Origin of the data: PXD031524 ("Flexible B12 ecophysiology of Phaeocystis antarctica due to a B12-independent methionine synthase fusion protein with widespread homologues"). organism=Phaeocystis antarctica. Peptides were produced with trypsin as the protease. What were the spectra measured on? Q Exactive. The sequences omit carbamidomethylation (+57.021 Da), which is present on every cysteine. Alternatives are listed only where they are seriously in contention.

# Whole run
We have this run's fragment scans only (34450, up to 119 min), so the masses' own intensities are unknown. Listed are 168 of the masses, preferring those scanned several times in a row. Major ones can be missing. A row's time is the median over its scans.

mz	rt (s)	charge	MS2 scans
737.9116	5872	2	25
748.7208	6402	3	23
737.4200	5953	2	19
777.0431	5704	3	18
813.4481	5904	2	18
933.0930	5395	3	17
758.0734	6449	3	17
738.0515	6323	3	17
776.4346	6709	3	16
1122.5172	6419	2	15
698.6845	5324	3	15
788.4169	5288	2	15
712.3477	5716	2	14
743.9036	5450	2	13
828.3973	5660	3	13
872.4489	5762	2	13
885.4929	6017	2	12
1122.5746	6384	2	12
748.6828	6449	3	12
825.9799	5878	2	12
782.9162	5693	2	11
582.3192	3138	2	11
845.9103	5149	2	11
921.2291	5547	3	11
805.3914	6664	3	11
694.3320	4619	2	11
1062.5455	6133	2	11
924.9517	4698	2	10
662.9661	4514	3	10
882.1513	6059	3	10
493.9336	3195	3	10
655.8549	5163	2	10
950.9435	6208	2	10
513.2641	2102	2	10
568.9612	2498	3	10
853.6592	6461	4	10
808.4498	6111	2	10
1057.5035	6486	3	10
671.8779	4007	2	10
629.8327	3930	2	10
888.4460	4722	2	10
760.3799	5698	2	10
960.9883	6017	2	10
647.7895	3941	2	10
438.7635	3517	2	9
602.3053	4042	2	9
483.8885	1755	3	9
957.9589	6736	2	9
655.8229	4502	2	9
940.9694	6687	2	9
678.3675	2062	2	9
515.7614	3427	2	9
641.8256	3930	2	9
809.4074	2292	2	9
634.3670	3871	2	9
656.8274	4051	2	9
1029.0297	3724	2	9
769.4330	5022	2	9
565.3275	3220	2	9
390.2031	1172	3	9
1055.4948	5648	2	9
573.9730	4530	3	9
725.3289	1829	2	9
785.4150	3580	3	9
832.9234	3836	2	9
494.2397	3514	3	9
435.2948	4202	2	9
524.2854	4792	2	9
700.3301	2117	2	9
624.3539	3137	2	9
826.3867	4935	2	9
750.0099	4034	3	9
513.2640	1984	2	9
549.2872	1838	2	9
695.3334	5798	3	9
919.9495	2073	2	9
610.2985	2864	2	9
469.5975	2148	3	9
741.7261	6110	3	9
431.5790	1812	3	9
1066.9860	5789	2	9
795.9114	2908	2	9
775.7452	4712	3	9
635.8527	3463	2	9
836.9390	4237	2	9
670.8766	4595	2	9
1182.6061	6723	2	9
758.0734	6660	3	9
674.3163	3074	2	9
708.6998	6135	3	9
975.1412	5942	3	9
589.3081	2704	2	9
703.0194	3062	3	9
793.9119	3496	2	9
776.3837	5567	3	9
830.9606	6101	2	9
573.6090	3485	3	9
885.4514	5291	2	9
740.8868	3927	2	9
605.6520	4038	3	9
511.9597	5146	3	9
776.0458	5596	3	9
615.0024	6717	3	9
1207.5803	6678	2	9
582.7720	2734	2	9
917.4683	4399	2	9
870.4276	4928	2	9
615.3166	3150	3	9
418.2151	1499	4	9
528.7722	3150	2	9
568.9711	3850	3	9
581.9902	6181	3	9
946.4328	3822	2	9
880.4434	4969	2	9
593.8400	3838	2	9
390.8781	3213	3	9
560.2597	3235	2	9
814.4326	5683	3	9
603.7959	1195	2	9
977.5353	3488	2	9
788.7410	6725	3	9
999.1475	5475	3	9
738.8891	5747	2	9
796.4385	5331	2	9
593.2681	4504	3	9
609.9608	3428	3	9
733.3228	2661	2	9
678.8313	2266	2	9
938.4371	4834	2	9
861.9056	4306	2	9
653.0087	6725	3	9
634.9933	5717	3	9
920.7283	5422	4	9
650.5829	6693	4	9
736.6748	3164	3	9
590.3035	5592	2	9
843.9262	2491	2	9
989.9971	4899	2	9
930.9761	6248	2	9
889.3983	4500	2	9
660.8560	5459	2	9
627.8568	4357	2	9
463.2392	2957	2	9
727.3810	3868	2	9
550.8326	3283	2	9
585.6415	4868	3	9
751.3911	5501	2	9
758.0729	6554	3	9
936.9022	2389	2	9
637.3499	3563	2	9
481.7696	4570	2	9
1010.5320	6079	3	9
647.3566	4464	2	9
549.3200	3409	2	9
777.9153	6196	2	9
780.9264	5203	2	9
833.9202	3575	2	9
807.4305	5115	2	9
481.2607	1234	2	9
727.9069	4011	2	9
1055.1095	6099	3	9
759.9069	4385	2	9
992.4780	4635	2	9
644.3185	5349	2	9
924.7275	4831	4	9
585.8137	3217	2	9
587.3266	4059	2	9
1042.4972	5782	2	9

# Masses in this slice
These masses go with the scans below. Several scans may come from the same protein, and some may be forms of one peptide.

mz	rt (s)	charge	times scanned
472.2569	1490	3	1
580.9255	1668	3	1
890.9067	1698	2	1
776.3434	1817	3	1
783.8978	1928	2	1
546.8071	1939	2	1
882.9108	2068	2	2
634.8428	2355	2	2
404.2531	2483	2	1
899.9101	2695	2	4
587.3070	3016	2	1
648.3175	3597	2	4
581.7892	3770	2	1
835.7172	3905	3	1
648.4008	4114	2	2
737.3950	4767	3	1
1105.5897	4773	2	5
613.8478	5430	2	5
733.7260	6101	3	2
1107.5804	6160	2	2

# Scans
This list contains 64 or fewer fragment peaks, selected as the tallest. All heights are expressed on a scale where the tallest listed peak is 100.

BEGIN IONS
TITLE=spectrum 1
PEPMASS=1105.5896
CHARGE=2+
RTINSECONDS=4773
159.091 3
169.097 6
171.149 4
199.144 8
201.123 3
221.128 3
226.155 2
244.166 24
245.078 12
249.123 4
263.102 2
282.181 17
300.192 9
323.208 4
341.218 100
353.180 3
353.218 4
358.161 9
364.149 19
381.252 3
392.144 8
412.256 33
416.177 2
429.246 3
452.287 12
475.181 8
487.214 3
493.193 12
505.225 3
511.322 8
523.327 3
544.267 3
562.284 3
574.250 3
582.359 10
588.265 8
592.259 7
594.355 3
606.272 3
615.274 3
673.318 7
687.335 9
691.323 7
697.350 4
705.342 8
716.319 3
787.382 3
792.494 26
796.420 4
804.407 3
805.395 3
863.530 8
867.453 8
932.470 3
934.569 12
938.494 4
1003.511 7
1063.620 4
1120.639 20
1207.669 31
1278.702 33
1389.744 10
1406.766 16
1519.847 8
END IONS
Putative peptide: VVTFDELQASGEAAPLAVAPPK (99%)
Interpreted peaks: {"169.097": "AP internal", "171.149": "a2", "199.144": "b2", "201.123": "VT internal", "221.128": "TF-CO internal", "226.155": "y2-H2O", "244.166": "y2", "245.078": "DE internal", "249.123": "TF internal", "263.102": "FD internal", "282.181": "b3-H2O", "300.192": "b3", "323.208": "y3-H2O", "341.218": "y3", "353.218": "AAPL internal", "358.161": "DEL internal", "364.149": "TFD internal", "392.144": "FDE internal", "412.256": "y4", "429.246": "b4-H2O", "452.287": "PLAVA internal", "493.193": "TFDE internal", "505.225": "FDEL internal", "511.322": "y5", "544.267": "b5-H2O", "562.284": "b5", "582.359": "y6", "673.318": "b6-H2O", "691.323": "b6", "792.494": "y8", "804.407": "b7", "863.530": "y9", "932.470": "b8", "934.569": "y10", "1003.511": "b9", "1063.620": "y11", "1120.639": "y12", "1207.669": "y13", "1278.702": "y14", "1389.744": "y15-NH3", "1406.766": "y15", "1519.847": "y16"}

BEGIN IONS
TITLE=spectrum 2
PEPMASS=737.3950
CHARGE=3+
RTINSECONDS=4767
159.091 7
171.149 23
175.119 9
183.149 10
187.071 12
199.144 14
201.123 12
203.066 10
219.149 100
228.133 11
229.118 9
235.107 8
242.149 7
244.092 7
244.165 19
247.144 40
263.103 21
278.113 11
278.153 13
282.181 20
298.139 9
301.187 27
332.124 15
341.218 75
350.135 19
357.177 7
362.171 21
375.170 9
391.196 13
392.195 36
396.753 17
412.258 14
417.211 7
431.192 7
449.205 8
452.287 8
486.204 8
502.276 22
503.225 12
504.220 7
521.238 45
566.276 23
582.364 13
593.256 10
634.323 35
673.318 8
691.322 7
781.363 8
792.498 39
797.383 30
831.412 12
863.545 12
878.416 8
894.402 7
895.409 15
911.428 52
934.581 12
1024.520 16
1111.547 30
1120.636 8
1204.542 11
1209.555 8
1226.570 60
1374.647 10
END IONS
The same neutral mass as scan 1, at another charge and at about the same time. Recurring here: scan 1's y2, y3, y4, y6, y8, y9, y10 and y12.
Putative peptide: VVTFDELQASGEAAPLAVAPPK (90%)
Interpreted peaks: {"171.149": "a2", "199.144": "b2", "242.149": "AVA internal", "244.165": "y2", "282.181": "b3-H2O", "341.218": "y3", "396.753": "y8(2+)", "412.258": "y4", "452.287": "PLAVA internal", "582.364": "y6", "673.318": "b6-H2O", "691.322": "b6", "792.498": "y8", "863.545": "y9", "934.581": "y10", "1120.636": "y12"}
Likely also present: GGLDFLKDDENINSQPFM[+15.9949]R/3 at m/z 738.01, with y1 175.119, b3 228.133, y4 566.276, y6 781.363, y7 895.409, b11 1204.542

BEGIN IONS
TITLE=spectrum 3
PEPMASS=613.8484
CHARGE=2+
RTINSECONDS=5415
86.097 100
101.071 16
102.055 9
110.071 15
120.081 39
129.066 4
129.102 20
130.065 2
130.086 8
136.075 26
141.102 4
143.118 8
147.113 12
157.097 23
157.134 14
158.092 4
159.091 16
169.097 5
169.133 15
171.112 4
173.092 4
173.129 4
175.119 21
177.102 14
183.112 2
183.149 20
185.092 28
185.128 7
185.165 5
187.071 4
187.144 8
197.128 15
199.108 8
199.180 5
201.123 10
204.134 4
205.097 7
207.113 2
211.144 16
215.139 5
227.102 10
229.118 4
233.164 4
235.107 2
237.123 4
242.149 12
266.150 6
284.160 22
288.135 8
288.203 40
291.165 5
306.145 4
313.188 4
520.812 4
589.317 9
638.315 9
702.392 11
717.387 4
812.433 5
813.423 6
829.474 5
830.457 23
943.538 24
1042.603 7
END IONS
Putative peptide: SPVLQIWDLR (99%)
Interpreted peaks: {"86.097": "imm(L/I)", "101.071": "imm(Q)", "157.097": "a2", "158.092": "y1-NH3", "159.091": "imm(W)", "169.133": "PV-CO internal", "175.119": "y1", "185.092": "b2", "197.128": "PV internal", "201.123": "DL-CO internal", "229.118": "DL internal", "242.149": "LQ internal", "266.150": "b3-H2O", "284.160": "b3", "288.203": "y2", "702.392": "y5", "812.433": "y6-H2O", "813.423": "y6-NH3", "830.457": "y6", "943.538": "y7", "1042.603": "y8"}

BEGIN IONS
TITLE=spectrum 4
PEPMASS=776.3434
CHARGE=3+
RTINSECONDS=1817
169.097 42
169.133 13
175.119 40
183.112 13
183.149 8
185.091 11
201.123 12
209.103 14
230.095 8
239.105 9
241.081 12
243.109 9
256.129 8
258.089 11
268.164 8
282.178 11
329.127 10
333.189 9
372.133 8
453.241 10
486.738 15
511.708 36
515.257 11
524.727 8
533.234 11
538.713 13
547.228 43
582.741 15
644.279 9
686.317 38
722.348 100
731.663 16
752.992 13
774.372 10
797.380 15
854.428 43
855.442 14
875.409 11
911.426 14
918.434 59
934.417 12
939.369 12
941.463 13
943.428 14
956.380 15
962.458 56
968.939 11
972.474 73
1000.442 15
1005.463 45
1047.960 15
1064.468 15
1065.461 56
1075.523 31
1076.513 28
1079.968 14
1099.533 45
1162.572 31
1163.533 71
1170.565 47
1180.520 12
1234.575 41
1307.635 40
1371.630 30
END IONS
Putative peptide: APCNGGDNAVHASASPLEGM[+15.9949]AER (90%)
Interpreted peaks: {"169.097": "b2", "175.119": "y1", "256.129": "ASP internal", "329.127": "b3", "372.133": "PCN internal", "515.257": "y5-CH4SO", "538.713": "b11-NH3(2+)", "547.228": "b11(2+)", "582.741": "b12(2+)", "686.317": "y13(2+)", "918.434": "y8", "934.417": "y19-NH3(2+)", "939.369": "b10-NH3", "941.463": "y9-CH4SO", "956.380": "b10", "1005.463": "y9", "1047.960": "y21-CH4SO(2+)", "1076.513": "y10", "1079.968": "y21(2+)", "1099.533": "y11-CH4SO", "1163.533": "y11", "1170.565": "y12-CH4SO", "1234.575": "y12", "1307.635": "y13-CH4SO", "1371.630": "y13"}

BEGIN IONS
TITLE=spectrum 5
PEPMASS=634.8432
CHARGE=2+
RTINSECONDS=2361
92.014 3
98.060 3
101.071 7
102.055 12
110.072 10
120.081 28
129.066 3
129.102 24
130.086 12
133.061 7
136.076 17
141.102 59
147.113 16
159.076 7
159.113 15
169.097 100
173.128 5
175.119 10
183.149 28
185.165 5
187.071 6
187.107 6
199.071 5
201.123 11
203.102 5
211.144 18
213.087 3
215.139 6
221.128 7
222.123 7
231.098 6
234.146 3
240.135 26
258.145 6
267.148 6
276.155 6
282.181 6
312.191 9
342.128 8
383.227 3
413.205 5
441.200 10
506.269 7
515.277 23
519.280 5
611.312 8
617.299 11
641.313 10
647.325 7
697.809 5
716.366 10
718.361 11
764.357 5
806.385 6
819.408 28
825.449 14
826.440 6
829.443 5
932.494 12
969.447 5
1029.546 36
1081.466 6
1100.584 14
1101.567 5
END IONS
Putative peptide: APAPLTAEEIEK (99%)
Interpreted peaks: {"102.055": "imm(E)", "129.102": "y1-H2O", "130.086": "y1-NH3", "141.102": "a2", "147.113": "y1", "169.097": "b2", "183.149": "PL-CO internal", "211.144": "PL internal", "215.139": "LT internal", "222.123": "b3-H2O", "240.135": "b3", "258.145": "y2-H2O", "276.155": "y2", "282.181": "APL internal", "312.191": "PLT internal", "383.227": "APLT internal", "506.269": "y9-H2O(2+)", "515.277": "y9(2+)", "641.313": "PLTAEE internal", "647.325": "y5", "718.361": "y6", "819.408": "y7", "932.494": "y8", "1029.546": "y9", "1100.584": "y10"}

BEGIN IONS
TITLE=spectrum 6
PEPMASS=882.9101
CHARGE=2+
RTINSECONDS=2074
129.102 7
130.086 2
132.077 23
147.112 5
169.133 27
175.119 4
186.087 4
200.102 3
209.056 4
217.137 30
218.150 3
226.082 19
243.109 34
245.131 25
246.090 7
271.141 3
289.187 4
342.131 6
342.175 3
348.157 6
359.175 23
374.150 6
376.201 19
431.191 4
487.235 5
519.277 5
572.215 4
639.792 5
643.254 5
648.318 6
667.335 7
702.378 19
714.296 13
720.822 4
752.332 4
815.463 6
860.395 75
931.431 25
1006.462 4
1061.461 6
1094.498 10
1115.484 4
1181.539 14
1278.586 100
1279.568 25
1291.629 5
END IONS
Putative peptide: LMNQPSYAPDETEAAK (99%)
Interpreted peaks: {"129.102": "y1-H2O", "130.086": "y1-NH3", "147.112": "y1", "217.137": "a2", "218.150": "y2", "243.109": "NQ internal", "245.131": "b2", "246.090": "MN internal", "289.187": "y3", "342.131": "PDE internal", "348.157": "PSY internal", "359.175": "b3", "374.150": "MNQ internal", "487.235": "b4", "519.277": "y5", "572.215": "PDETE internal", "639.792": "y12(2+)", "643.254": "PDETEA internal", "648.318": "y6", "752.332": "y14-NH3(2+)", "860.395": "y8", "931.431": "y9", "1094.498": "y10", "1181.539": "y11", "1278.586": "y12"}

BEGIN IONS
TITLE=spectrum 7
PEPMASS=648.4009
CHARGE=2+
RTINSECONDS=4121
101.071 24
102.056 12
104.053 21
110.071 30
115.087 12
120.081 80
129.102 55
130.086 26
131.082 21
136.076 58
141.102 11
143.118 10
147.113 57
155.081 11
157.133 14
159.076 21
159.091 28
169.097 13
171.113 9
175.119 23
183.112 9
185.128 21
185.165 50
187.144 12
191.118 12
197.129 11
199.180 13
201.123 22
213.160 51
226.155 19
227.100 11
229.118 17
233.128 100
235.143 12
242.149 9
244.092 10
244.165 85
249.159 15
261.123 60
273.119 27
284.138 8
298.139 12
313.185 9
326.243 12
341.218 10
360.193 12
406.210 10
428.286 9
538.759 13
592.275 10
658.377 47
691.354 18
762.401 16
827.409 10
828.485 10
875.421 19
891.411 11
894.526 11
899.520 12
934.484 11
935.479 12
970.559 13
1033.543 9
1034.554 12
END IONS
Putative peptide: VLLAAGIPEATLK (99%)
Interpreted peaks: {"102.056": "imm(E)", "129.102": "y1-H2O", "130.086": "y1-NH3", "147.113": "y1", "185.165": "a2", "213.160": "b2", "326.243": "b3", "658.377": "y6", "828.485": "y8", "899.520": "y9", "970.559": "y10"}

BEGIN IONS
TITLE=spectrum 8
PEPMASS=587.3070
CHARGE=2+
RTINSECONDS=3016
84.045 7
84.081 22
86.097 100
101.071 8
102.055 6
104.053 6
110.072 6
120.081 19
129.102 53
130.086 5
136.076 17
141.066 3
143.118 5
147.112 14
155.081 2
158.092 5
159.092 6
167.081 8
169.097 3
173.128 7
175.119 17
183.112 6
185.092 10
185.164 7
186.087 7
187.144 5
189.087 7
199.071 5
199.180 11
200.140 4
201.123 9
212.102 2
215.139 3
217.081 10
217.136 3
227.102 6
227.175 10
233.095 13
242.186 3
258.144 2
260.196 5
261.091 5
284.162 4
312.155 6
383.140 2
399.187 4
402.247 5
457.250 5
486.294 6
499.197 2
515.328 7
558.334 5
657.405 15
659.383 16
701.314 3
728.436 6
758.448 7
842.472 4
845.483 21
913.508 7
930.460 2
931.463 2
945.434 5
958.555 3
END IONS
Putative peptide: EMANAAALLNR (99%)
Interpreted peaks: {"84.045": "imm(E-H2O)", "86.097": "imm(L/I)", "102.055": "a1", "104.053": "imm(M)", "158.092": "y1-NH3", "175.119": "y1", "233.095": "a2", "261.091": "b2", "402.247": "y3", "499.197": "b5-H2O", "515.328": "y4", "657.405": "y6", "728.436": "y7", "842.472": "y8", "913.508": "y9"}
Likely also present: DTISVTGNVLR/2 at m/z 587.83, with b2 217.081, y5 558.334, y6 659.383, y7 758.448, y8 845.483

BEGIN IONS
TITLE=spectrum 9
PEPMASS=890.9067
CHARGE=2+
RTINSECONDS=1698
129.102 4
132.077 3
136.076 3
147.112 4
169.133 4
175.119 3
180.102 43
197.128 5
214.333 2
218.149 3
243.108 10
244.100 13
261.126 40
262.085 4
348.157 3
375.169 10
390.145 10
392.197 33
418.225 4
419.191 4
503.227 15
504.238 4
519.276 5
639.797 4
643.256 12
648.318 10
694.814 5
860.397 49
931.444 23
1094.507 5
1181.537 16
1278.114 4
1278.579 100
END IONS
Compared with scan 6, the neutral mass is about 15.99 Da heavier. The peaks in common include scan 6's y2, y5, y6, y8, y10, y11, y12 and y12(2+). Moved by the same mass: scan 6's b2 to 261.126, b3 to 375.169, b4 to 503.227.
Putative peptide: LM[+15.9949]NQPSYAPDETEAAK (99%)
Interpreted peaks: {"129.102": "y1-H2O", "136.076": "imm(Y)", "147.112": "y1", "197.128": "b2-CH4SO", "218.149": "y2", "243.108": "NQ internal", "261.126": "b2", "262.085": "M[+15.9949]N internal", "348.157": "PSY internal", "375.169": "b3", "390.145": "M[+15.9949]NQ internal", "418.225": "y4", "419.191": "PSYA internal", "503.227": "b4", "519.276": "y5", "639.797": "y12(2+)", "643.256": "PDETEA internal", "648.318": "y6", "694.814": "y13-H2O(2+)", "860.397": "y8", "1094.507": "y10", "1181.537": "y11", "1278.579": "y12"}

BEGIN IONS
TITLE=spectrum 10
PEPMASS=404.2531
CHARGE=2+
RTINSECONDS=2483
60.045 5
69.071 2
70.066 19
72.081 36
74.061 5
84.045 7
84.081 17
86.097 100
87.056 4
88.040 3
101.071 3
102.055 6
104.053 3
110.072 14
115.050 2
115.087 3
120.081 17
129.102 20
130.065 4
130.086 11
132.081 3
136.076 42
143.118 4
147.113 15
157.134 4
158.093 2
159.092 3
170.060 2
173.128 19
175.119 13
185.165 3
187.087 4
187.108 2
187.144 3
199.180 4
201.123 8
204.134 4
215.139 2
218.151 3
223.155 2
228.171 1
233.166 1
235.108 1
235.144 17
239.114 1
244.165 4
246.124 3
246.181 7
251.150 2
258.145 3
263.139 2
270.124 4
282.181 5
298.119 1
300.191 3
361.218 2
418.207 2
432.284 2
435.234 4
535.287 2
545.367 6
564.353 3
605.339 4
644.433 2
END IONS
Putative peptide: YVLSVVK (98%)
Interpreted peaks: {"60.045": "imm(S)", "72.081": "imm(V)", "84.081": "imm(K-NH3)", "86.097": "imm(L/I)", "129.102": "y1-H2O", "130.086": "y1-NH3", "136.076": "imm(Y)", "147.113": "y1", "173.128": "LS-CO internal", "187.108": "SV internal", "201.123": "LS internal", "228.171": "y2-H2O", "235.144": "a2", "246.181": "y2", "263.139": "b2", "282.181": "VLS-H2O internal", "300.191": "VLS internal", "432.284": "y4", "545.367": "y5", "644.433": "y6"}

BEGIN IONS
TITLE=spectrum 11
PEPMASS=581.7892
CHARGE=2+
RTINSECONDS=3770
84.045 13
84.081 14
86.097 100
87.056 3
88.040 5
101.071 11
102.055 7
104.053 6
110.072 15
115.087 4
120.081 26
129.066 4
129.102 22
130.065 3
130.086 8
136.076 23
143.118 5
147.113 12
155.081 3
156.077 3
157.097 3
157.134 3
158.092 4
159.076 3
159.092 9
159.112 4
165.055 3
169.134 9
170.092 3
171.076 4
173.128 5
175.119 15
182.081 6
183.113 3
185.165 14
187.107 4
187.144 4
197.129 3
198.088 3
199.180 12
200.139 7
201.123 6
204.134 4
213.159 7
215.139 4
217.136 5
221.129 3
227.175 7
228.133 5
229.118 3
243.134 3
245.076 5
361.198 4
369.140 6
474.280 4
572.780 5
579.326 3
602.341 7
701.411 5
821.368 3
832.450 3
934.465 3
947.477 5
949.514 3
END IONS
Putative peptide: QSDMVQLWR (99%)
Interpreted peaks: {"84.045": "imm(Q-NH3)", "86.097": "imm(L/I)", "88.040": "imm(D)", "101.071": "a1", "104.053": "imm(M)", "158.092": "y1-NH3", "159.092": "imm(W)", "175.119": "y1", "198.088": "b2-H2O", "361.198": "y2", "474.280": "y3", "572.780": "prec-H2O(2+)", "602.341": "y4", "701.411": "y5", "832.450": "y6", "947.477": "y7"}

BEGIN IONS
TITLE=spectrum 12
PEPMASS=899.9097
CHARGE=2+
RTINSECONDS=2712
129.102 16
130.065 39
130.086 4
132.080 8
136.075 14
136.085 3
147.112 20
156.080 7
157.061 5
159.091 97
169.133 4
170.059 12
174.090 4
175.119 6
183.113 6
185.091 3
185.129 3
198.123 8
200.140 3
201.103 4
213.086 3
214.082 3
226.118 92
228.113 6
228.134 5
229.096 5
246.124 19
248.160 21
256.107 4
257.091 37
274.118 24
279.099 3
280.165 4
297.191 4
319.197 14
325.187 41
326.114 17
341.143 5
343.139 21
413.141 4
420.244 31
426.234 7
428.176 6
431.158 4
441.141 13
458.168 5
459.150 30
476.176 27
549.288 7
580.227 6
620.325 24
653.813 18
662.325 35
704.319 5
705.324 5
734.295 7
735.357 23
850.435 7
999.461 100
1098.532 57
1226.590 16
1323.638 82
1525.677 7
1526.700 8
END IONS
Putative peptide: WSSDPQVTYDAETATK (99%)
Interpreted peaks: {"129.102": "y1-H2O", "130.086": "y1-NH3", "136.075": "imm(Y)", "147.112": "y1", "159.091": "imm(W)", "185.091": "DP-CO internal", "198.123": "PQ-CO internal", "200.140": "QV-CO internal", "213.086": "DP internal", "226.118": "PQ internal", "228.134": "QV internal", "246.124": "a2", "248.160": "y2", "256.107": "b2-H2O", "274.118": "b2", "279.099": "YD internal", "319.197": "y3", "325.187": "PQV internal", "341.143": "DPQ internal", "343.139": "b3-H2O", "420.244": "y4", "426.234": "PQVT internal", "428.176": "SDPQ internal", "458.168": "b4-H2O", "476.176": "b4", "549.288": "y5", "620.325": "y6", "653.813": "y12-NH3(2+)", "662.325": "y12(2+)", "704.319": "PQVTYD internal", "735.357": "y7", "999.461": "y9", "1098.532": "y10", "1226.590": "y11", "1323.638": "y12"}

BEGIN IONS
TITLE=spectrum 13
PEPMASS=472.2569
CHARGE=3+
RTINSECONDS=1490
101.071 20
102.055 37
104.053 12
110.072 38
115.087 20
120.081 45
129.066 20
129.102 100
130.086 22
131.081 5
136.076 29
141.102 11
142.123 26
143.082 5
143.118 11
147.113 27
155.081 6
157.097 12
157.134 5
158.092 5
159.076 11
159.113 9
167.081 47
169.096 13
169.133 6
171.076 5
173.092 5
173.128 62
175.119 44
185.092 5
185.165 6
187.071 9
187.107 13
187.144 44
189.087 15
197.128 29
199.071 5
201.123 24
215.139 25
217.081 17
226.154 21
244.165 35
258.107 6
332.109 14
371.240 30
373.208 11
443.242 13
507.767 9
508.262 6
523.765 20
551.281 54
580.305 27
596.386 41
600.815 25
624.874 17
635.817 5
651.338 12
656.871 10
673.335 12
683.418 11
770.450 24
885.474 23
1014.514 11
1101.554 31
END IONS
Putative peptide: ITVSEDSSPKPVR (99%)
Interpreted peaks: {"102.055": "imm(E)", "158.092": "y1-NH3", "175.119": "y1", "187.144": "a2", "197.128": "b2-H2O", "215.139": "b2", "332.109": "SED internal", "371.240": "y3", "443.242": "y8(2+)", "507.767": "y9(2+)", "551.281": "y10(2+)", "596.386": "y5", "600.815": "y11(2+)", "651.338": "y12(2+)", "683.418": "y6", "770.450": "y7", "885.474": "y8", "1014.514": "y9", "1101.554": "y10"}

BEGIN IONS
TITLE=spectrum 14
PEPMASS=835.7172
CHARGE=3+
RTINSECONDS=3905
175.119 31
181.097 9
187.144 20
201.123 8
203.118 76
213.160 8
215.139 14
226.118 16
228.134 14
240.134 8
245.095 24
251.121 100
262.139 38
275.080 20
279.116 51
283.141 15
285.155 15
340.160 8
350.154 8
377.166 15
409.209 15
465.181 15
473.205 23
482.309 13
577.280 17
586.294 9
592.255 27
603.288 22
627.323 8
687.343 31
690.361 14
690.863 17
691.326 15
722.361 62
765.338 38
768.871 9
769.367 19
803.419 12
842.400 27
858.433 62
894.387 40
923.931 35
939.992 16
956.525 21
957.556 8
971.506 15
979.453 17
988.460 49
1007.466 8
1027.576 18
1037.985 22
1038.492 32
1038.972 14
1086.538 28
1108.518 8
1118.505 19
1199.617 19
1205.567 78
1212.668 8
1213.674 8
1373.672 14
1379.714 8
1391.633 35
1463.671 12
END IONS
Putative peptide: GVNCVEYFSGGDRPYLVSGADDK (90%)
Interpreted peaks: {"262.139": "y2", "377.166": "y3", "592.255": "y6", "691.326": "y7", "768.871": "y15(2+)", "842.400": "y16(2+)", "923.931": "y17(2+)", "979.453": "y18-H2O(2+)", "988.460": "y18(2+)", "1037.985": "y19(2+)", "1038.492": "y19(2+)+i"}

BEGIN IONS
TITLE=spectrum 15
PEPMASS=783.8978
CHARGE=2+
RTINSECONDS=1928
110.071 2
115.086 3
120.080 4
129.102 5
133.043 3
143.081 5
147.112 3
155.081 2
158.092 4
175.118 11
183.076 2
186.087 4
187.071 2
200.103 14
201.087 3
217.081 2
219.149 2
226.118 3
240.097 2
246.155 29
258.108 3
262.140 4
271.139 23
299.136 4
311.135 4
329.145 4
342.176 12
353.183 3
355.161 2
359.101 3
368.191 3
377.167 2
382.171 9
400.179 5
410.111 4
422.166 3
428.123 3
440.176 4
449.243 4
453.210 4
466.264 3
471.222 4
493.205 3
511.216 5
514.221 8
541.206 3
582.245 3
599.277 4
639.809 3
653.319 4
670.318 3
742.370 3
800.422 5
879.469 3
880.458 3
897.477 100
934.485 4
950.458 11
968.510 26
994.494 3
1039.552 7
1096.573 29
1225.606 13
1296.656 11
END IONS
Putative peptide: AAQAEGAAPPSALADAR (99%)
Interpreted peaks: {"115.086": "a2", "143.081": "b2", "158.092": "y1-NH3", "175.118": "y1", "183.076": "AE-H2O internal", "187.071": "EG internal", "200.103": "AQ internal", "201.087": "AE internal", "240.097": "AEG-H2O internal", "246.155": "y2", "258.108": "AEG internal", "271.139": "b3", "311.135": "QAE-H2O internal", "329.145": "QAE internal", "342.176": "b4", "353.183": "APPS internal", "400.179": "AQAE internal", "449.243": "y9(2+)", "453.210": "b5-H2O", "466.264": "PPSAL internal", "471.222": "b5", "511.216": "b6-NH3", "582.245": "b7-NH3", "599.277": "b7", "670.318": "b8", "800.422": "y8", "879.469": "y9-H2O", "880.458": "y9-NH3", "897.477": "y9", "968.510": "y10", "1039.552": "y11", "1096.573": "y12", "1225.606": "y13", "1296.656": "y14"}

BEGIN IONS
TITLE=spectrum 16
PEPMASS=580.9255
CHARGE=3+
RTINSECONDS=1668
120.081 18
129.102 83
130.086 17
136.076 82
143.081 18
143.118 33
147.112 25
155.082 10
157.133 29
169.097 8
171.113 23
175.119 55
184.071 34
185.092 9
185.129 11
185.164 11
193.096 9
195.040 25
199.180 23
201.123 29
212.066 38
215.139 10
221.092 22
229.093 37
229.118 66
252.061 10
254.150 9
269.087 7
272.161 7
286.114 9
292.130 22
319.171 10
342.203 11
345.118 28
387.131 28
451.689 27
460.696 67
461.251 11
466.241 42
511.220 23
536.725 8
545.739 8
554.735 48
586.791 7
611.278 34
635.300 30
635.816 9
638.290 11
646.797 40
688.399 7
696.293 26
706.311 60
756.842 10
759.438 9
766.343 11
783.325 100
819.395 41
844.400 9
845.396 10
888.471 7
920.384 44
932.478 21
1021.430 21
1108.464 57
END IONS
Putative peptide: NNGYAISTHSDDQYR (99%)
Interpreted peaks: {"136.076": "imm(Y)", "157.133": "AI-CO internal", "175.119": "y1", "185.129": "AI internal", "193.096": "GY-CO internal", "201.123": "IS internal", "212.066": "b2-NH3", "221.092": "GY internal", "229.093": "b2", "254.150": "AIS-H2O internal", "269.087": "b3-NH3", "272.161": "AIS internal", "286.114": "b3", "292.130": "QY internal", "451.689": "y7-H2O(2+)", "460.696": "y7(2+)", "466.241": "y3", "511.220": "y8(2+)", "554.735": "y9(2+)", "611.278": "y10(2+)", "646.797": "y11(2+)", "696.293": "y5", "756.842": "y13(2+)", "783.325": "y6", "920.384": "y7", "1021.430": "y8", "1108.464": "y9"}

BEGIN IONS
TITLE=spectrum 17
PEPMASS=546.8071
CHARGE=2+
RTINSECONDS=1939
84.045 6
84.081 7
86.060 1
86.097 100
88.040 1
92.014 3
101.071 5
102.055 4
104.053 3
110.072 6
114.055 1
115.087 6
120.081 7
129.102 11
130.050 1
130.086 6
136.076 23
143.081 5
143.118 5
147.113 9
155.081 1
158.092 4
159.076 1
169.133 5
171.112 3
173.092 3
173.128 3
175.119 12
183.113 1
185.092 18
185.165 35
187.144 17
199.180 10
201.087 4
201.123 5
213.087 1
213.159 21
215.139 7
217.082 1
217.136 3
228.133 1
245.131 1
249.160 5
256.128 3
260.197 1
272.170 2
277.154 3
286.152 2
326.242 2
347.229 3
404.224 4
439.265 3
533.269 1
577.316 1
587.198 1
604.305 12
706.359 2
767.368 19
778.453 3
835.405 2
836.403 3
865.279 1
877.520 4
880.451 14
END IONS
Putative peptide: VIIYAETQR (99%)
Interpreted peaks: {"84.045": "imm(E-H2O)", "86.097": "imm(L/I)", "101.071": "imm(Q)", "102.055": "imm(E)", "136.076": "imm(Y)", "158.092": "y1-NH3", "173.092": "AE-CO internal", "175.119": "y1", "185.165": "a2", "201.087": "AE internal", "213.159": "b2", "249.160": "IY-CO internal", "277.154": "IY internal", "286.152": "y2-NH3", "326.242": "b3", "404.224": "y3", "533.269": "y4", "604.305": "y5", "767.368": "y6", "880.451": "y7"}

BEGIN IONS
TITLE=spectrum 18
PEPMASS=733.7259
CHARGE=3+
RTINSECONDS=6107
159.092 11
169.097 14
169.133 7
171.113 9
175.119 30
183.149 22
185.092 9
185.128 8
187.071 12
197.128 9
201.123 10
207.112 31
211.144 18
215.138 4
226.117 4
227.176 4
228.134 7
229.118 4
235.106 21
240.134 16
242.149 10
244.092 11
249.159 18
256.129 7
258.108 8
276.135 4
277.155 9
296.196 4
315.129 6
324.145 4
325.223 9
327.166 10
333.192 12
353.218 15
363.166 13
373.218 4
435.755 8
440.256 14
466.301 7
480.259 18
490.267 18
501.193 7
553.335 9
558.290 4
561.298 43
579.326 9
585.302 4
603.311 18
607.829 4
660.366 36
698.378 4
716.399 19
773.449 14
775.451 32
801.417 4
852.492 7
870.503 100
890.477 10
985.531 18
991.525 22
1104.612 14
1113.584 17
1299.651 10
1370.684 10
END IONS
Putative peptide: IYSPAALIAGEGADPLVASIDR (99%)
Interpreted peaks: {"169.097": "PA internal", "171.113": "VA internal", "175.119": "y1", "183.149": "PL-CO internal", "185.092": "SP internal", "185.128": "AL internal", "187.071": "GE internal", "201.123": "SI internal", "211.144": "PL internal", "227.176": "LI internal", "229.118": "ID internal", "240.134": "PAA internal", "242.149": "IAG internal", "244.092": "GEG internal", "249.159": "a2", "256.129": "SPA internal", "258.108": "AGE internal", "277.155": "b2", "315.129": "AGEG internal", "327.166": "SPAA internal", "353.218": "PAAL internal", "435.755": "y8(2+)", "466.301": "PAALI internal", "561.298": "y5", "585.302": "b6-H2O", "603.311": "b6", "660.366": "y6", "716.399": "b7", "773.449": "y7", "852.492": "y8-H2O", "870.503": "y8", "985.531": "y9", "1113.584": "y11", "1299.651": "y13", "1370.684": "y14"}

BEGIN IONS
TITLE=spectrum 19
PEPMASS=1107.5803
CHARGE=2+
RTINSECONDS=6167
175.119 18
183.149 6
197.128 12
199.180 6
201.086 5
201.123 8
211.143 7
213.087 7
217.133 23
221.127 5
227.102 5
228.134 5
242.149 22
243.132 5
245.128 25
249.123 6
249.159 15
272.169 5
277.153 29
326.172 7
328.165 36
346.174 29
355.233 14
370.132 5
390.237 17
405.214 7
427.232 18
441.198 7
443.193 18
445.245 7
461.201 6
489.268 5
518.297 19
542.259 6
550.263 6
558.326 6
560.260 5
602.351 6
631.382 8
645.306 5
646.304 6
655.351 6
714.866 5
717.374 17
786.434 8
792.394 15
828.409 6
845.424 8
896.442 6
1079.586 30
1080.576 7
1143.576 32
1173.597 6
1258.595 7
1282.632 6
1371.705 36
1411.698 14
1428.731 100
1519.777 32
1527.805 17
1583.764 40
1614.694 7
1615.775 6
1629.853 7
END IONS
Putative peptide: YLLQLPLDDPTGPAAVLM[+15.9949]DR (90%)
Interpreted peaks: {"175.119": "y1", "242.149": "AAV internal", "249.159": "a2", "277.153": "b2", "326.172": "PLD internal", "355.233": "LLQ internal", "390.237": "b3", "441.198": "PLDD internal", "518.297": "b4", "550.263": "y4", "631.382": "b5", "792.394": "y15(2+)", "1079.586": "y11-CH4SO", "1143.576": "y11", "1258.595": "y12", "1519.777": "y15-CH4SO", "1583.764": "y15"}

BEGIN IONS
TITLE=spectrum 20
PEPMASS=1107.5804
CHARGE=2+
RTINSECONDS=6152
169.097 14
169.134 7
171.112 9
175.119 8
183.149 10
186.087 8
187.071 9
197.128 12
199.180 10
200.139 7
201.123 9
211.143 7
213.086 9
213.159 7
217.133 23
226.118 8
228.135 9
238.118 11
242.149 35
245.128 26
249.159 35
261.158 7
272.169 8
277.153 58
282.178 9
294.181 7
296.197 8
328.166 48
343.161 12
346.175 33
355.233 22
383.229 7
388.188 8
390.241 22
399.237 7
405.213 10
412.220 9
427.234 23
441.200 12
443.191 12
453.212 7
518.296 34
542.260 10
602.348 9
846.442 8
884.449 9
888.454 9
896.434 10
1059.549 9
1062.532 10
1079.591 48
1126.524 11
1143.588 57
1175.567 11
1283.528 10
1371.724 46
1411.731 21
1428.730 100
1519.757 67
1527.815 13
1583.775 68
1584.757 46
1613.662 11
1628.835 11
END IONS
Putative peptide: YLLQLPLDDPTGPAAVLM[+15.9949]DR (40%)
Interpreted peaks: {"175.119": "y1", "226.118": "GPA internal", "242.149": "AAV internal", "249.159": "a2", "277.153": "b2", "355.233": "LLQ internal", "390.241": "b3", "441.200": "PLDD internal", "518.296": "b4", "888.454": "y8", "1079.591": "y11-CH4SO", "1143.588": "y11", "1583.775": "y15"}

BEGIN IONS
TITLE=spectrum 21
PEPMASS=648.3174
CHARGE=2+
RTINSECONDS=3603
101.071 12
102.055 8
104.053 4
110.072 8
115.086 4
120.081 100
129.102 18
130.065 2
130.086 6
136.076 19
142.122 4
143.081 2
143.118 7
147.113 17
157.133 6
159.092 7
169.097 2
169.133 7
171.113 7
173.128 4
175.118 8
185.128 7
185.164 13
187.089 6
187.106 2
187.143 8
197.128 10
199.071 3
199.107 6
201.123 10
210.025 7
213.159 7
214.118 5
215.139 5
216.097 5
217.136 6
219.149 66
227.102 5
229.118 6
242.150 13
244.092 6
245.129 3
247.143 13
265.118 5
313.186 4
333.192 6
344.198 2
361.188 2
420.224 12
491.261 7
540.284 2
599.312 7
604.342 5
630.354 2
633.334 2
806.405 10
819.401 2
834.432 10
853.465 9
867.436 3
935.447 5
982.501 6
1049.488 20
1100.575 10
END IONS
Putative peptide: FVNESDLASWK (99%)
Interpreted peaks: {"102.055": "imm(E)", "120.081": "imm(F)", "129.102": "y1-H2O", "130.086": "y1-NH3", "147.113": "y1", "157.133": "LA-CO internal", "159.092": "imm(W)", "185.128": "LA internal", "201.123": "DL-CO internal", "214.118": "VN internal", "216.097": "NE-CO internal", "219.149": "a2", "229.118": "DL internal", "244.092": "NE internal", "247.143": "b2", "333.192": "y2", "361.188": "b3", "420.224": "y3", "491.261": "y4", "604.342": "y5", "806.405": "y7", "935.447": "y8", "1049.488": "y9"}

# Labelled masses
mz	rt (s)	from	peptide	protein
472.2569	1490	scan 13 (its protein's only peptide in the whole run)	ITVSEDSSPKPVR	RNA helicase (A0A7S0DUJ9) (rests on one peptide)
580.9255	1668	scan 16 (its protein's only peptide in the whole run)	NNGYAISTHSDDQYR	2-oxoisovalerate dehydrogenase subunit alpha (A0A7S0I0S7) (rests on one peptide)
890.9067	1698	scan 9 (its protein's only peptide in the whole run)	LM[+15.9949]NQPSYAPDETEAAK	WW domain-containing protein (A0A7S0HW13) (rests on one peptide)
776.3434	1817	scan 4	APCNGGDNAVHASASPLEGM[+15.9949]AER	Nucleoside-diphosphate kinase (A0A7S0EJZ2)
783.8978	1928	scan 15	AAQAEGAAPPSALADAR	Uncharacterized protein (A0A7S0HYW7)
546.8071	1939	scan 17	VIIYAETQR	AMP-dependent synthetase/ligase domain-containing protein (A0A7S0HFZ1)
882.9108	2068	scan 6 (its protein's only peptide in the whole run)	LMNQPSYAPDETEAAK	WW domain-containing protein (A0A7S0HW13) (rests on one peptide)
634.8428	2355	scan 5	APAPLTAEEIEK	W2 domain-containing protein (A0A7S0EN83)
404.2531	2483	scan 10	YVLSVVK	Uncharacterized protein (A0A7S0HQF5)
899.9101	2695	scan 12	WSSDPQVTYDAETATK	Nucleoside-diphosphate kinase (A0A7S0EJZ2)
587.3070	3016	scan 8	EMANAAALLNR	Uncharacterized protein (A0A7S0HQF5)
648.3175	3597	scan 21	FVNESDLASWK	Sec16 Sec23-binding domain-containing protein (A0A6T7T6A7)
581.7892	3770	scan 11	QSDMVQLWR	Beta'-coat protein (A0A7S0NDK6)
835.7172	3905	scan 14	GVNCVEYFSGGDRPYLVSGADDK	Beta'-coat protein (A0A7S0NDK6)
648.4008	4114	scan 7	VLLAAGIPEATLK	Nucleoside-diphosphate kinase (A0A7S0EJZ2)
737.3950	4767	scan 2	VVTFDELQASGEAAPLAVAPPK	AMP-dependent synthetase/ligase domain-containing protein (A0A7S0HFZ1)
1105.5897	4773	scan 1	VVTFDELQASGEAAPLAVAPPK	AMP-dependent synthetase/ligase domain-containing protein (A0A7S0HFZ1)
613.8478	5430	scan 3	SPVLQIWDLR	Sec16 Sec23-binding domain-containing protein (A0A6T7T6A7)
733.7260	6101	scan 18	IYSPAALIAGEGADPLVASIDR	Sec16 Sec23-binding domain-containing protein (A0A6T7T6A7)
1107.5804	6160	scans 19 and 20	YLLQLPLDDPTGPAAVLM[+15.9949]DR	Sec16 Sec23-binding domain-containing protein (A0A6T7T6A7)

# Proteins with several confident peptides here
- Scans 1, 2 and 17: 2 peptides of AMP-dependent synthetase/ligase domain-containing protein (PANT1444_LOCUS4085, A0A7S0HFZ1). These scans cover residues 165-173 and 272-293 of its 442 residues.
- Scans 3, 18, 19 and 21: 4 peptides of Sec16 Sec23-binding domain-containing protein (PANT1444_LOCUS15720, A0A6T7T6A7). These scans cover residues 120-141, 263-272, 618-628 and 742-761 of its 948 residues. Scan 20 may belong here too.
- Scans 4, 7 and 12: 3 peptides of Nucleoside-diphosphate kinase (PANT1444_LOCUS9086, A0A7S0EJZ2). These scans cover residues 223-245, 261-273 and 275-290 of its 320 residues.
- Scans 8 and 10: 2 peptides of Uncharacterized protein (PANT1444_LOCUS11001, A0A7S0HQF5). These scans cover residues 210-220 and 271-277 of its 611 residues.
- Scans 11 and 14: 2 peptides of Beta'-coat protein (PANT1444_LOCUS18586, A0A7S0NDK6). These scans cover residues 187-209 and 766-774 of its 1111 residues.